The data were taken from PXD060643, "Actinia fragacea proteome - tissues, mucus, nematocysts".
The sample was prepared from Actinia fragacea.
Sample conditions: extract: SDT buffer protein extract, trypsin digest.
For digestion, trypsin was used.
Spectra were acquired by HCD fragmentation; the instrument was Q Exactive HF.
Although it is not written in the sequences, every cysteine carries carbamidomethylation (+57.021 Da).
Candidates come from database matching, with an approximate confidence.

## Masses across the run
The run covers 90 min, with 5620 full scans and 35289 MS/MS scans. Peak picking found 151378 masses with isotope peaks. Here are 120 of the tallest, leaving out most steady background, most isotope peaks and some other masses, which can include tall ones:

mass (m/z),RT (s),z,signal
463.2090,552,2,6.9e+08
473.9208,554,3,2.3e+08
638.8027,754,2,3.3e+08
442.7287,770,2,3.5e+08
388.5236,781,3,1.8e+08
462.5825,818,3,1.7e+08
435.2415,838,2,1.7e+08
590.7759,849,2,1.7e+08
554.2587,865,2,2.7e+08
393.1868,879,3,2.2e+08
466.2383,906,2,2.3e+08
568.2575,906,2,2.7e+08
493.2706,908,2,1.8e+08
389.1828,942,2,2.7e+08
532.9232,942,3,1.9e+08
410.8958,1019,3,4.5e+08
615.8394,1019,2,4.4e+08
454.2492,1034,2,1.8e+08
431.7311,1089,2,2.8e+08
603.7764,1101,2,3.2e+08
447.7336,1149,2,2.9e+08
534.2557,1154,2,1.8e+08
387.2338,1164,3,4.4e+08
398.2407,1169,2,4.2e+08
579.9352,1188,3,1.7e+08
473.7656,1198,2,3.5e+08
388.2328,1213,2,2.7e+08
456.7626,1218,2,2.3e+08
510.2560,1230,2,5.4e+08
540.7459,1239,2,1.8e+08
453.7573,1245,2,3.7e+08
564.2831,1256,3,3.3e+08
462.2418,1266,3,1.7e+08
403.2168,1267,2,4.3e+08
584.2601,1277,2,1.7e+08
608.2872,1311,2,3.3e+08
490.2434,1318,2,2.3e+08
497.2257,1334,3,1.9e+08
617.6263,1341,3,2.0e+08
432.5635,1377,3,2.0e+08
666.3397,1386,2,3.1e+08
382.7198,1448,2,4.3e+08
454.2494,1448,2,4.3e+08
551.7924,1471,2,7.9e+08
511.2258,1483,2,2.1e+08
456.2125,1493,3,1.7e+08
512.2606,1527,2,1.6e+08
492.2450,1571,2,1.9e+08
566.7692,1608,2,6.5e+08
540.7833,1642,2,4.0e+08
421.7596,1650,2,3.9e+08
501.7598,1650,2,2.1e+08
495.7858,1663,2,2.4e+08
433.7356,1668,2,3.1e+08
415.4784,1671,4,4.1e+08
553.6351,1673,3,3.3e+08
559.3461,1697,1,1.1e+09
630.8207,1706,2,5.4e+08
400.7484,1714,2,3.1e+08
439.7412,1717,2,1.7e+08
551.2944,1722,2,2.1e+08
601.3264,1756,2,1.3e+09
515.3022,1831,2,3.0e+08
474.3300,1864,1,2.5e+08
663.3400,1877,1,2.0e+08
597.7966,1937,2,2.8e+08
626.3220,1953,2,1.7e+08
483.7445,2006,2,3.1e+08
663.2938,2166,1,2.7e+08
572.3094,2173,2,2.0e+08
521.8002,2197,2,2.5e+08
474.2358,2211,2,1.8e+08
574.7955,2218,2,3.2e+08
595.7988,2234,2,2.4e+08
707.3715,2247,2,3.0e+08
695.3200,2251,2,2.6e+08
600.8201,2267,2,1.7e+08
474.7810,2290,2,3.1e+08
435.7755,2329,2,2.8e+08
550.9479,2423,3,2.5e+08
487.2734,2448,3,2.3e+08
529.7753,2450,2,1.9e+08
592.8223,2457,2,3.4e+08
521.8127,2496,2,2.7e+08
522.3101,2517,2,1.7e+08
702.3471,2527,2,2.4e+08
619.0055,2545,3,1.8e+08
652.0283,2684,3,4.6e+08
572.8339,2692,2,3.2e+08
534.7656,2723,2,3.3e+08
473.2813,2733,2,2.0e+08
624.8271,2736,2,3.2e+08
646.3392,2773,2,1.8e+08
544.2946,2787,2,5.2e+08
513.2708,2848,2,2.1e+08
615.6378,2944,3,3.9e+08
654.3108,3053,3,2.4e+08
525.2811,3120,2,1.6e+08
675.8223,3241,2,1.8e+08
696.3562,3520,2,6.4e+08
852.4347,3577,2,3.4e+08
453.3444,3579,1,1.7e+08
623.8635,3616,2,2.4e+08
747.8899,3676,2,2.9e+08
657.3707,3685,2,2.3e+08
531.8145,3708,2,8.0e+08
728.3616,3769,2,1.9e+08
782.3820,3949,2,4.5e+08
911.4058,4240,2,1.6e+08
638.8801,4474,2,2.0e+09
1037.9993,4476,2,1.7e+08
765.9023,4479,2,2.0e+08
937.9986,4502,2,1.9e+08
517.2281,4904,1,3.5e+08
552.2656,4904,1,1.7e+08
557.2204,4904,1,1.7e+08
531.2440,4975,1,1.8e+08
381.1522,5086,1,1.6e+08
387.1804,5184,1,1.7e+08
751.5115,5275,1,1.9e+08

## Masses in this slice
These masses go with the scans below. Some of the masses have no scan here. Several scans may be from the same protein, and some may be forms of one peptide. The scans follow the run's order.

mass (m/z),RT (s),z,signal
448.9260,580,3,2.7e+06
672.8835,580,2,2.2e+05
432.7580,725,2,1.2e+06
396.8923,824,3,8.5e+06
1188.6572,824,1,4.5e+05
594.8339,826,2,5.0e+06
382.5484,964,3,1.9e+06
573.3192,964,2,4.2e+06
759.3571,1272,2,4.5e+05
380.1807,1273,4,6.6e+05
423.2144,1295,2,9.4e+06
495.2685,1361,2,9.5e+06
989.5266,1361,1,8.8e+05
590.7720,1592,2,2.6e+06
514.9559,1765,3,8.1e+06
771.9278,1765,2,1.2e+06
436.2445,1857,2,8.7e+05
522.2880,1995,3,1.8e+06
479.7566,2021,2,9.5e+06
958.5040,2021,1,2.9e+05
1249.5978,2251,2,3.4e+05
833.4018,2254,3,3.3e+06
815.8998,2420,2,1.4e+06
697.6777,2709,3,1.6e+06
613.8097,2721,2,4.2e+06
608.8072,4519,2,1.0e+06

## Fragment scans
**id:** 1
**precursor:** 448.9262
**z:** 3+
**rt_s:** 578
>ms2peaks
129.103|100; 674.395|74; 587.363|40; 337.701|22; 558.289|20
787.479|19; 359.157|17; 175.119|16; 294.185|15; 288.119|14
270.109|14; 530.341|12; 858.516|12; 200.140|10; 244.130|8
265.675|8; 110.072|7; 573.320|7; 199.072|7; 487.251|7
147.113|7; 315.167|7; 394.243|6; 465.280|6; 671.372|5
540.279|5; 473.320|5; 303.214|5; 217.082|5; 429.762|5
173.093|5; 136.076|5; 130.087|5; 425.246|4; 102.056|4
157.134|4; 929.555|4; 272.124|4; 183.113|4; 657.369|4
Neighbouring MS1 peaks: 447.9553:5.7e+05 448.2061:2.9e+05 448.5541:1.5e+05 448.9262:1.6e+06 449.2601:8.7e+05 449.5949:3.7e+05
Top candidate: AKDTAALSGGGIKR
Confidence in the match: near certain
Other contenders: none in contention
Source protein: Sorting nexin-2 (LOC116297462, A0A6P8IA27, Actinia tenebrosa)
Annotation:
175.119	y1
303.214	y2
473.320	y4
530.341	y5
265.675	y5^2+
587.363	y6
294.185	y6^2+
674.395	y7
337.701	y7^2+
787.479	y8
394.243	y8^2+
858.516	y9
429.762	y9^2+
929.555	y10
465.280	y10^2+
573.320	y12^2+
425.246	y13^3+
200.140	b2
315.167	b3
487.251	b5
244.130	b5^2+
558.289	b6
671.372	b7
657.369	y7-NH3
183.113	b2-NH3
540.279	b6-H2O
173.093	internal TA
199.072	internal DT-H2O
217.082	internal DT
270.109	internal DTA-H2O
288.119	internal DTA
359.157	internal DTAA

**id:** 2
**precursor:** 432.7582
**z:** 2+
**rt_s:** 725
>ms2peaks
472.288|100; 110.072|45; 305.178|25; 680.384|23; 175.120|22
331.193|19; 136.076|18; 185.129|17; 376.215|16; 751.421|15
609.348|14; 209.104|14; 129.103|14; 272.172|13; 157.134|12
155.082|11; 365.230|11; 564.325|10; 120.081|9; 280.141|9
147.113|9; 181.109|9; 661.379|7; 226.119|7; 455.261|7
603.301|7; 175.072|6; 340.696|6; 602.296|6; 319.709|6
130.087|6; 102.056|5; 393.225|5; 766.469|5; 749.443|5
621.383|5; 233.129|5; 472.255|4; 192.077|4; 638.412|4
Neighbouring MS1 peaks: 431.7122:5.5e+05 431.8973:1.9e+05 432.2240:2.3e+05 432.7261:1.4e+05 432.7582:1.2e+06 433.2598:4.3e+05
Top candidate: IAAHPSLR
Confidence in the match: near certain
Other contenders: none in contention
Source protein: Sorting nexin-2 (LOC116297462, A0A6P8IA27, Actinia tenebrosa)
Annotation:
175.120	y1
472.288	y4
609.348	y5
305.178	y5^2+
680.384	y6
340.696	y6^2+
751.421	y7
376.215	y7^2+
185.129	b2
393.225	b4
455.261	y4-NH3
157.134	a2
365.230	a4
181.109	internal AH-CO
209.104	internal AH
280.141	internal AAH
110.072	imm H

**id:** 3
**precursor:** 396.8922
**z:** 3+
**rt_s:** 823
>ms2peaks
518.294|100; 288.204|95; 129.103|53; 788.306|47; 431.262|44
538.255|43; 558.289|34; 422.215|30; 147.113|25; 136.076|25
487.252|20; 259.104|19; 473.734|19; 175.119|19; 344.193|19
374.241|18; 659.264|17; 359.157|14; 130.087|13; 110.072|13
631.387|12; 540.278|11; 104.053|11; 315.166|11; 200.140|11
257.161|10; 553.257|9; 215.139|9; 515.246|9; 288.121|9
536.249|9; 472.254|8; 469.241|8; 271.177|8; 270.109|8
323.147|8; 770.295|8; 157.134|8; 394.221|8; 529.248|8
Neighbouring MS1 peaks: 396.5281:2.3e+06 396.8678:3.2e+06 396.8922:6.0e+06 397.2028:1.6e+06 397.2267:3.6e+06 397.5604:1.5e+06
Against scan 1, this peptide measures about 156.10 Da lighter. The peaks in common include that scan's b2, b3, b5 and b6. Moved by the same mass: scan 1's y2 to 147.113 (y1 here), y5 to 374.241 (y4 here), y6 to 431.262 (y5 here), y7 to 518.294 (y6 here).
Top candidate: AKDTAALSGGGIK
Confidence in the match: near certain
Other contenders: none in contention
Source protein: Sorting nexin-2 (LOC116297462, A0A6P8IA27, Actinia tenebrosa)
Annotation:
147.113	y1
374.241	y4
431.262	y5
518.294	y6
200.140	b2
315.166	b3
487.252	b5
558.289	b6
129.103	y1-H2O
130.087	y1-NH3
469.241	b5-H2O
540.278	b6-H2O
259.104	internal SGGG
270.109	internal DTA-H2O
288.121	internal DTA
359.157	internal DTAA

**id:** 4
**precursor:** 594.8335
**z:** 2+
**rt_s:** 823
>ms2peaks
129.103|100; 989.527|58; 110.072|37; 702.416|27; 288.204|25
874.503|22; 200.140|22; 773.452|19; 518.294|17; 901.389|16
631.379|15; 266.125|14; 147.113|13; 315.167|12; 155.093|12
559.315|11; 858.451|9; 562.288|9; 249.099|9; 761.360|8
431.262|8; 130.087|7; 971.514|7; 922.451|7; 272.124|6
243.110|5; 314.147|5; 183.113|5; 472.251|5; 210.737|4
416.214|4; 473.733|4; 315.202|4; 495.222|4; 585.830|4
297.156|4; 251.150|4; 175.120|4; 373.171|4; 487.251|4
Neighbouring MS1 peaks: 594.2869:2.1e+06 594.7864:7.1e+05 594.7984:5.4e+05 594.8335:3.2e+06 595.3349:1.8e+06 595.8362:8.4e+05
The same neutral mass as scan 3, in a different charge state and at about the same time. Recurring here: scan 3's b2, b3, b5, y1, y5 and y6.
Top candidate: AKDTAALSGGGIK
Confidence in the match: near certain
Other contenders: none in contention
Source protein: Sorting nexin-2 (LOC116297462, A0A6P8IA27, Actinia tenebrosa)
Annotation:
147.113	y1
431.262	y5
518.294	y6
631.379	y7
702.416	y8
773.452	y9
874.503	y10
989.527	y11
559.315	y12^2+
200.140	b2
315.167	b3
416.214	b4
487.251	b5
129.103	y1-H2O
130.087	y1-NH3
971.514	y11-H2O
183.113	b2-NH3
297.156	b3-H2O
585.830	prec-H2O^2+

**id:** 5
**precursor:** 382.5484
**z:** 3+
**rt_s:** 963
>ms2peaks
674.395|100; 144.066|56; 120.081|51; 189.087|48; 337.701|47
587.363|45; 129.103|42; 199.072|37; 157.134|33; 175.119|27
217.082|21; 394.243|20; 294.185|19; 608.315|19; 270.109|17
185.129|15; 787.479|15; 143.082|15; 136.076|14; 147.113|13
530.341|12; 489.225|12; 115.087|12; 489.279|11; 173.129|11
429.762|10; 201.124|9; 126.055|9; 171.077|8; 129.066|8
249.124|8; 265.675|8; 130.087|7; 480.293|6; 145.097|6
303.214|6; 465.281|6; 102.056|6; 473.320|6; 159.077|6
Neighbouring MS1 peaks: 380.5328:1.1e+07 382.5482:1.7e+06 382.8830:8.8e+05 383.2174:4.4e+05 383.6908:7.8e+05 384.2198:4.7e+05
Against scan 1, the neutral mass is about 199.13 Da lighter. Recurring here: that scan's y6, y6^2+, y7, y7^2+, y8, y8^2+, y9^2+ and y10^2+.
Top candidate: DTAALSGGGIKR
Confidence in the match: near certain
Other contenders: none in contention
Source protein: Sorting nexin-2 (LOC116297462, A0A6P8IA27, Actinia tenebrosa)
Annotation:
175.119	y1
303.214	y2
473.320	y4
530.341	y5
265.675	y5^2+
587.363	y6
294.185	y6^2+
674.395	y7
337.701	y7^2+
787.479	y8
394.243	y8^2+
429.762	y9^2+
465.281	y10^2+
217.082	b2
199.072	b2-H2O
270.109	b3-H2O
189.087	a2
115.087	internal AA-CO
143.082	internal AA
157.134	internal AL-CO
173.129	internal LS-CO
185.129	internal AL
201.124	internal LS

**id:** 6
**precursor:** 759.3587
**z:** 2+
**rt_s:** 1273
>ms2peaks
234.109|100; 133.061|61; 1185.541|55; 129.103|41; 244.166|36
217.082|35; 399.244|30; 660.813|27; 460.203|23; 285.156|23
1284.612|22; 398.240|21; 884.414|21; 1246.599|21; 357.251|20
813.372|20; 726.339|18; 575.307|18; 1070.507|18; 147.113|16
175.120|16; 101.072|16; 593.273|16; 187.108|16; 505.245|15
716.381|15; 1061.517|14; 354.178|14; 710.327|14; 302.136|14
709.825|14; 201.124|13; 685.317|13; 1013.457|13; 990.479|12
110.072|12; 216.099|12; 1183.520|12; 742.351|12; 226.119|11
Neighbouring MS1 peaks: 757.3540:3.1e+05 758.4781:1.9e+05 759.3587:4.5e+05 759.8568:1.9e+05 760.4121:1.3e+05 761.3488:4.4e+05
Top candidate: SKDEPQGAASVDVTN
Confidence in the match: near certain
Other contenders: none in contention
Source protein: Sorting nexin-2 (LOC116297462, A0A6P8IA27, Actinia tenebrosa)
Annotation:
133.061	y1
234.109	y2
460.203	b4
685.317	b6
813.372	b8
884.414	b9
1070.507	b11
1185.541	b12
593.273	b12^2+
1284.612	b13
216.099	y2-H2O
217.082	y2-NH3
187.108	internal SV
201.124	internal VT
226.119	internal PQ
302.136	internal SVD
354.178	internal PQGA
101.072	imm Q

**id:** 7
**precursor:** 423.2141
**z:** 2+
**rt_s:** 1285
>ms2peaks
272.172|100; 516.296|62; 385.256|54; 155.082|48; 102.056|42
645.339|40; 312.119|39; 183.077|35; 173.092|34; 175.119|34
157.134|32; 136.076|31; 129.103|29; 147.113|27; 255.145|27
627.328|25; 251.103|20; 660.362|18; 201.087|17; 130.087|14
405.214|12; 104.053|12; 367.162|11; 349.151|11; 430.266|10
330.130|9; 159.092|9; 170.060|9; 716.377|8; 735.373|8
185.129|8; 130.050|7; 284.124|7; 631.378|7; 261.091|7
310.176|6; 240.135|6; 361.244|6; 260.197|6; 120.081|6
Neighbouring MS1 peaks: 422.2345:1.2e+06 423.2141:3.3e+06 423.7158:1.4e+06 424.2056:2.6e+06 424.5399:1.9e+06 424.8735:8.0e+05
Top candidate: EAEMLPR
Confidence in the match: near certain
Other contenders: none in contention
Source protein: Sorting nexin-2 (LOC116297462, A0A6P8IA27, Actinia tenebrosa)
Annotation:
175.119	y1
272.172	y2
385.256	y3
516.296	y4
645.339	y5
716.377	y6
201.087	b2
330.130	b3
255.145	y2-NH3
627.328	y5-H2O
183.077	b2-H2O
312.119	b3-H2O
102.056	a1
173.092	a2
261.091	internal EM
104.053	imm M

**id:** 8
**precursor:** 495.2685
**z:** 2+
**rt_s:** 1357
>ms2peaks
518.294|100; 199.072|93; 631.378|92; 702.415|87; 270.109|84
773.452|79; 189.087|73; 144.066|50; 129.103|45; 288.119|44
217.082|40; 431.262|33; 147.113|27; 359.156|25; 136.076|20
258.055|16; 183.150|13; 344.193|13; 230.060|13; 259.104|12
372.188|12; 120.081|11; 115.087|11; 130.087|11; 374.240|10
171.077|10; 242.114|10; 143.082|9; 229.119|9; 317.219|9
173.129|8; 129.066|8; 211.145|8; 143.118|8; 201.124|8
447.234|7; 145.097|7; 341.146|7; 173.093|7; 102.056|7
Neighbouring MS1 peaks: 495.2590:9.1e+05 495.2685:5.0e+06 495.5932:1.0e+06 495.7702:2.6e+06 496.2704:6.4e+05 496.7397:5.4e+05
Against scan 5, this peptide measures about 156.10 Da lighter. The peaks in common include scan 5's b2. Moved by the same mass: that scan's y2 to 147.113 (y1 here), y4 to 317.219 (y3 here), y5 to 374.240 (y4 here), y6 to 431.262 (y5 here), y7 to 518.294 (y6 here).
Top candidate: DTAALSGGGIK
Confidence in the match: near certain
Other contenders: none in contention
Source protein: Sorting nexin-2 (LOC116297462, A0A6P8IA27, Actinia tenebrosa)
Annotation:
147.113	y1
317.219	y3
374.240	y4
431.262	y5
518.294	y6
631.378	y7
702.415	y8
773.452	y9
217.082	b2
288.119	b3
359.156	b4
129.103	y1-H2O
130.087	y1-NH3
199.072	b2-H2O
270.109	b3-H2O
341.146	b4-H2O
189.087	a2
115.087	internal AA-CO
143.082	internal AA
145.097	internal TA-CO
173.093	internal TA
173.129	internal LS-CO
201.124	internal LS
259.104	internal SGGG

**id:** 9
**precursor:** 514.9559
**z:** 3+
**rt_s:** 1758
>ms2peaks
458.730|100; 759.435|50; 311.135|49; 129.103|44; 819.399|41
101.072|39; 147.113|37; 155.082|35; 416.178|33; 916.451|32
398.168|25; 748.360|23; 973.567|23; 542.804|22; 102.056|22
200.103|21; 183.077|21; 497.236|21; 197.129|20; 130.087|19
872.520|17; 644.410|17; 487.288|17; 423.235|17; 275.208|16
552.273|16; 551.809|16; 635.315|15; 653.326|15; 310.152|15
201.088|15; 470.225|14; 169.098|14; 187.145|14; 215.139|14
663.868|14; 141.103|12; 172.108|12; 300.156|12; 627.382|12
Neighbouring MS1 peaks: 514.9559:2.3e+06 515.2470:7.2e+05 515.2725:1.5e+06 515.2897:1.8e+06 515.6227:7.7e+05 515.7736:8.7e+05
Top candidate: QAQIETLDQQLKK
Confidence in the match: near certain
Other contenders: none in contention
Source protein: Sorting nexin-2 (LOC116297462, A0A6P8IA27, Actinia tenebrosa)
Annotation:
147.113	y1
275.208	y2
644.410	y5
759.435	y6
872.520	y7
973.567	y8
487.288	y8^2+
551.809	y9^2+
200.103	b2
129.103	y1-H2O
130.087	y1-NH3
627.382	y5-NH3
542.804	y9-H2O^2+
663.868	y11-NH3^2+
183.077	b2-NH3
310.152	b3-H2O
311.135	b3-NH3
423.235	b4-H2O
552.273	b5-H2O
653.326	b6-H2O
101.072	a1
172.108	a2
187.145	internal TL-CO
197.129	internal TL-H2O
215.139	internal TL
102.056	imm E

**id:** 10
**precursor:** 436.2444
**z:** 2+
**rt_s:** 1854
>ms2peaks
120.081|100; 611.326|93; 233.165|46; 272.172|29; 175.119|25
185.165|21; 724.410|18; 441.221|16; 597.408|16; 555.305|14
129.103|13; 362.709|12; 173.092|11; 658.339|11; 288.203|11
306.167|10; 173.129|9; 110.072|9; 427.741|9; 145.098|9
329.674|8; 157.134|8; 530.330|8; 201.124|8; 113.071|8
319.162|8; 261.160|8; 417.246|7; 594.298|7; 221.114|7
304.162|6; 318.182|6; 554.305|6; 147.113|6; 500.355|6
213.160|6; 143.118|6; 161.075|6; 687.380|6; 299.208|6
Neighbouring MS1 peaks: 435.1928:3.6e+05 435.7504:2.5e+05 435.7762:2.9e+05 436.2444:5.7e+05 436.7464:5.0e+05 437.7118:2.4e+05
Top candidate: FLGLHER
Confidence in the match: near certain
Other contenders: none in contention
Source protein: Sorting nexin-2 (LOC116297462, A0A6P8IA27, Actinia tenebrosa)
Annotation:
175.119	y1
304.162	y2
441.221	y3
554.305	y4
611.326	y5
306.167	y5^2+
724.410	y6
362.709	y6^2+
261.160	b2
318.182	b3
594.298	y5-NH3
233.165	a2
110.072	imm H
120.081	imm F

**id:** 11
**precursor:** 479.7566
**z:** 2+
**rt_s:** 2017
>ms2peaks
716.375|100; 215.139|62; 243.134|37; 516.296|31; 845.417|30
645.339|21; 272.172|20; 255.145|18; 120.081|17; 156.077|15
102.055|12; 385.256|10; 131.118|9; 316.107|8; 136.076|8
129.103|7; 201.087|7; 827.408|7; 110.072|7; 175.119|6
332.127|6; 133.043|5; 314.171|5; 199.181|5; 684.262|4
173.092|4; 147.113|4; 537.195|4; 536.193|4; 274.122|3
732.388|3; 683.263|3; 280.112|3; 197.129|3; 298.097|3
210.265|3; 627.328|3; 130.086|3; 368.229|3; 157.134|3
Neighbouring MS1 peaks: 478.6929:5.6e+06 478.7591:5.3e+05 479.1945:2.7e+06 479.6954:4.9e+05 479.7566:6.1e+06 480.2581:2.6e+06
Relative to scan 7, the neutral mass is about 113.09 Da heavier. Recurring here: scan 7's y1, y2, y3, y4, y5 and y6. Shifted by that mass: that scan's b2 to 314.171 (b3 here).
Top candidate: LEAEMLPR
Confidence in the match: near certain
Other contenders: none in contention
Source protein: Sorting nexin-2 (LOC116297462, A0A6P8IA27, Actinia tenebrosa)
Annotation:
175.119	y1
272.172	y2
385.256	y3
516.296	y4
645.339	y5
716.375	y6
845.417	y7
243.134	b2
314.171	b3
255.145	y2-NH3
368.229	y3-NH3
627.328	y5-H2O
827.408	y7-H2O
215.139	a2
173.092	internal EA-CO
201.087	internal EA
332.127	internal AEM
102.055	imm E

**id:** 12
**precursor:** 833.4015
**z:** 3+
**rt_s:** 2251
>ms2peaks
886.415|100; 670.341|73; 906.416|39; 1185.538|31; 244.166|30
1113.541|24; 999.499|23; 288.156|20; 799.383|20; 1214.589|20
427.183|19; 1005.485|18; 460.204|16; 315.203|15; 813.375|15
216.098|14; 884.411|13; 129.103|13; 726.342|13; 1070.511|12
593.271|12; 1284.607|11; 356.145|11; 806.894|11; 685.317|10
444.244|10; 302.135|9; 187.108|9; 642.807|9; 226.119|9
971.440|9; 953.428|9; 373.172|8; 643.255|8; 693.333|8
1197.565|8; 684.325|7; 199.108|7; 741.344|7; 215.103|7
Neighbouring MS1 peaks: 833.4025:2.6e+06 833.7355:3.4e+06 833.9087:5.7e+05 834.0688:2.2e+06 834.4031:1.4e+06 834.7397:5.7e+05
Compared with scan 6, the neutral mass is about 980.48 Da heavier. Shared peaks include scan 6's b4, b6, b8, b9, b11, b12, b12^2+ and b13. Shifted by that mass: scan 6's y1 to 1113.541 (y10 here), y2 to 1214.589 (y11 here).
Top candidate: SKDEPQGAASVDVTNLSEPEEAPK
Confidence in the match: near certain
Other contenders: none in contention
Source protein: Sorting nexin-2 (LOC116297462, A0A6P8IA27, Actinia tenebrosa)
Annotation:
244.166	y2
315.203	y3
444.244	y4
670.341	y6
799.383	y7
886.415	y8
999.499	y9
1113.541	y10
1214.589	y11
460.204	b4
685.317	b6
813.375	b8
884.411	b9
971.440	b10
1070.511	b11
1185.538	b12
593.271	b12^2+
1284.607	b13
642.807	b13^2+
693.333	b14^2+
806.894	b16^2+
129.103	y1-H2O
1197.565	y11-NH3
199.108	b2-NH3
953.428	b10-H2O
684.325	b14-H2O^2+
741.344	b15-H2O^2+
906.416	b18-NH3^2+
187.108	internal SV
215.103	internal VD
216.098	internal TN
226.119	internal PQ
302.135	internal SVD
356.145	internal EPE
373.172	internal KDE
427.183	internal PEEA

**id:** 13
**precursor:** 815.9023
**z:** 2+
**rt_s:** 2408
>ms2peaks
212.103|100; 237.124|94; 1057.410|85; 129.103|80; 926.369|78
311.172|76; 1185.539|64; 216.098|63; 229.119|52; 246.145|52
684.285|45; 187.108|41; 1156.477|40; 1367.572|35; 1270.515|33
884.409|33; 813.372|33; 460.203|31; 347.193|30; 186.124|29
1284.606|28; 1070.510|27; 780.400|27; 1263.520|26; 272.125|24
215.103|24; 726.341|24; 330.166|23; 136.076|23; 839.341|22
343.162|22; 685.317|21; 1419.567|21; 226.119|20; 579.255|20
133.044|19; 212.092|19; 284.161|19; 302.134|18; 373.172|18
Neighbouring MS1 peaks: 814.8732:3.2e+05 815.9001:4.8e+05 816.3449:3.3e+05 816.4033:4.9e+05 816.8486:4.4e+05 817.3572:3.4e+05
Compared with scan 6, the neutral mass is about 113.09 Da heavier. Recurring here: scan 6's b4, b6, b8, b9, b11, b12 and b13. Shifted by that mass: scan 6's y1 to 246.145 (y2 here), y2 to 347.193 (y3 here).
Top candidate: SKDEPQGAASVDVTNL
Confidence in the match: near certain
Other contenders: none in contention
Source protein: Sorting nexin-2 (LOC116297462, A0A6P8IA27, Actinia tenebrosa)
Annotation:
246.145	y2
347.193	y3
460.203	b4
685.317	b6
813.372	b8
884.409	b9
1070.510	b11
1185.539	b12
1284.606	b13
229.119	y2-NH3
330.166	y3-NH3
302.134	internal SVD
373.172	internal KDE

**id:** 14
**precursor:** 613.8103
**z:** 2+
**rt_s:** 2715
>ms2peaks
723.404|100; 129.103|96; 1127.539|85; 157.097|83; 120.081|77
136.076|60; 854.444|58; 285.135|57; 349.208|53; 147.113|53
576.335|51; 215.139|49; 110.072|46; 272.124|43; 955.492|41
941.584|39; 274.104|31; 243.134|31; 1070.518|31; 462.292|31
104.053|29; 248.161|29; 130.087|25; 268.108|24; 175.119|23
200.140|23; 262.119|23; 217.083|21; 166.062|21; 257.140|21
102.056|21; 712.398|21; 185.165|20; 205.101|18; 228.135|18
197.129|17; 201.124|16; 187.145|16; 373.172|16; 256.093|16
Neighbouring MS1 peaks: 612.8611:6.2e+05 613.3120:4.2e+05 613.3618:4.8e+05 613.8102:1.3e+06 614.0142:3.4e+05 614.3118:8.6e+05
Top candidate: VGDTMFNLTTK
Confidence in the match: near certain
Other contenders: none in contention
Source protein: Sorting nexin-2 (LOC116297462, A0A6P8IA27, Actinia tenebrosa)
Annotation:
147.113	y1
248.161	y2
349.208	y3
462.292	y4
576.335	y5
723.404	y6
854.444	y7
955.492	y8
1070.518	y9
1127.539	y10
157.097	b2
272.124	b3
373.172	b4
130.087	y1-NH3
129.103	a2
187.145	internal LT-CO
197.129	internal LT-H2O
200.140	internal NL-CO
215.139	internal LT
217.083	internal DT
228.135	internal NL
256.093	internal GDT-H2O
262.119	internal FN
274.104	internal GDT
104.053	imm M
120.081	imm F

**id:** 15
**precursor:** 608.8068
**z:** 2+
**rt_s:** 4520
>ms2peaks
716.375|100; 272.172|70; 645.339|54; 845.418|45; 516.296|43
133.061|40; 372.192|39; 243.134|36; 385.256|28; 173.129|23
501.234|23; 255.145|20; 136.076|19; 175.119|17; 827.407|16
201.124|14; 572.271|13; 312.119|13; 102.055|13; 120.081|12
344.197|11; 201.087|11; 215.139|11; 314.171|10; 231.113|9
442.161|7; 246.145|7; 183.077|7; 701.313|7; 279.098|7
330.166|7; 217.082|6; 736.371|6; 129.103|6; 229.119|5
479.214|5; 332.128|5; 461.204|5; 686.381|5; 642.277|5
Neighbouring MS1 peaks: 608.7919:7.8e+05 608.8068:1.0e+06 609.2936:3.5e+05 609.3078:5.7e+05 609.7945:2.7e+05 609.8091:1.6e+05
Compared with scan 11, this peptide measures about 258.10 Da heavier. The peaks in common include scan 11's y1, y2, y3, y4, y5, y6 and y7. Moved by the same mass: scan 11's b2 to 501.234 (b4 here), b3 to 572.271 (b5 here).
Top candidate: [-17.0265]-QFLEAEMLPR
Confidence in the match: near certain
Other contenders: none in contention
Source protein: Sorting nexin-2 (LOC116297462, A0A6P8IA27, Actinia tenebrosa)
Annotation:
175.119	y1
272.172	y2
385.256	y3
516.296	y4
645.339	y5
716.375	y6
845.418	y7
372.192	b3
501.234	b4
572.271	b5
701.313	b6
255.145	y2-NH3
314.171	y5-H2O^2+
827.407	y7-H2O
231.113	a2
344.197	a3
183.077	internal EA-H2O
201.087	internal EA
215.139	internal LE-CO
243.134	internal LE
332.128	internal AEM
102.055	imm E
120.081	imm F

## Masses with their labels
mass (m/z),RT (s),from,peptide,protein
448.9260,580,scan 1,AKDTAALSGGGIKR,Sorting nexin-2 (A0A6P8IA27)
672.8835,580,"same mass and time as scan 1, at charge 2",AKDTAALSGGGIKR,Sorting nexin-2 (A0A6P8IA27)
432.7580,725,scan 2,IAAHPSLR,Sorting nexin-2 (A0A6P8IA27)
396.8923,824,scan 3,AKDTAALSGGGIK,Sorting nexin-2 (A0A6P8IA27)
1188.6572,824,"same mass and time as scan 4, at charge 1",AKDTAALSGGGIK,Sorting nexin-2 (A0A6P8IA27)
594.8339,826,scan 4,AKDTAALSGGGIK,Sorting nexin-2 (A0A6P8IA27)
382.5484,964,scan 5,DTAALSGGGIKR,Sorting nexin-2 (A0A6P8IA27)
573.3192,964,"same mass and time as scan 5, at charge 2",DTAALSGGGIKR,Sorting nexin-2 (A0A6P8IA27)
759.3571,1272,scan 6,SKDEPQGAASVDVTN,Sorting nexin-2 (A0A6P8IA27)
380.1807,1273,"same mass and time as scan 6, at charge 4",SKDEPQGAASVDVTN,Sorting nexin-2 (A0A6P8IA27)
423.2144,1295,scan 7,EAEMLPR,Sorting nexin-2 (A0A6P8IA27)
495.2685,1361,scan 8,DTAALSGGGIK,Sorting nexin-2 (A0A6P8IA27)
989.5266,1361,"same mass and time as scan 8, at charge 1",DTAALSGGGIK,Sorting nexin-2 (A0A6P8IA27)
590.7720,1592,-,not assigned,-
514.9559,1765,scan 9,QAQIETLDQQLKK,Sorting nexin-2 (A0A6P8IA27)
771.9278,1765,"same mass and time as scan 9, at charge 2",QAQIETLDQQLKK,Sorting nexin-2 (A0A6P8IA27)
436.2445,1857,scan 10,FLGLHER,Sorting nexin-2 (A0A6P8IA27)
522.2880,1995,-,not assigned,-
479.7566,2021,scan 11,LEAEMLPR,Sorting nexin-2 (A0A6P8IA27)
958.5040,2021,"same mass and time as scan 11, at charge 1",LEAEMLPR,Sorting nexin-2 (A0A6P8IA27)
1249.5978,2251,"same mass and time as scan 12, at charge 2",SKDEPQGAASVDVTNLSEPEEAPK,Sorting nexin-2 (A0A6P8IA27)
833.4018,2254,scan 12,SKDEPQGAASVDVTNLSEPEEAPK,Sorting nexin-2 (A0A6P8IA27)
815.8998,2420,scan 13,SKDEPQGAASVDVTNL,Sorting nexin-2 (A0A6P8IA27)
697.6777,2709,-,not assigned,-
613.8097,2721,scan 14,VGDTMFNLTTK,Sorting nexin-2 (A0A6P8IA27)
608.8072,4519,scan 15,[-17.0265]-QFLEAEMLPR,Sorting nexin-2 (A0A6P8IA27)

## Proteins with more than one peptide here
- Scans 1, 2, 3, 4, 5, 6, 7, 8, 9, 10, 11, 12, 13, 14 and 15: 14 peptides of Sorting nexin-2 (LOC116297462, A0A6P8IA27, Actinia tenebrosa). These scans cover residues 68-91, 161-167, 220-227, 234-257, 262-272 and 284-296 of its 493 residues.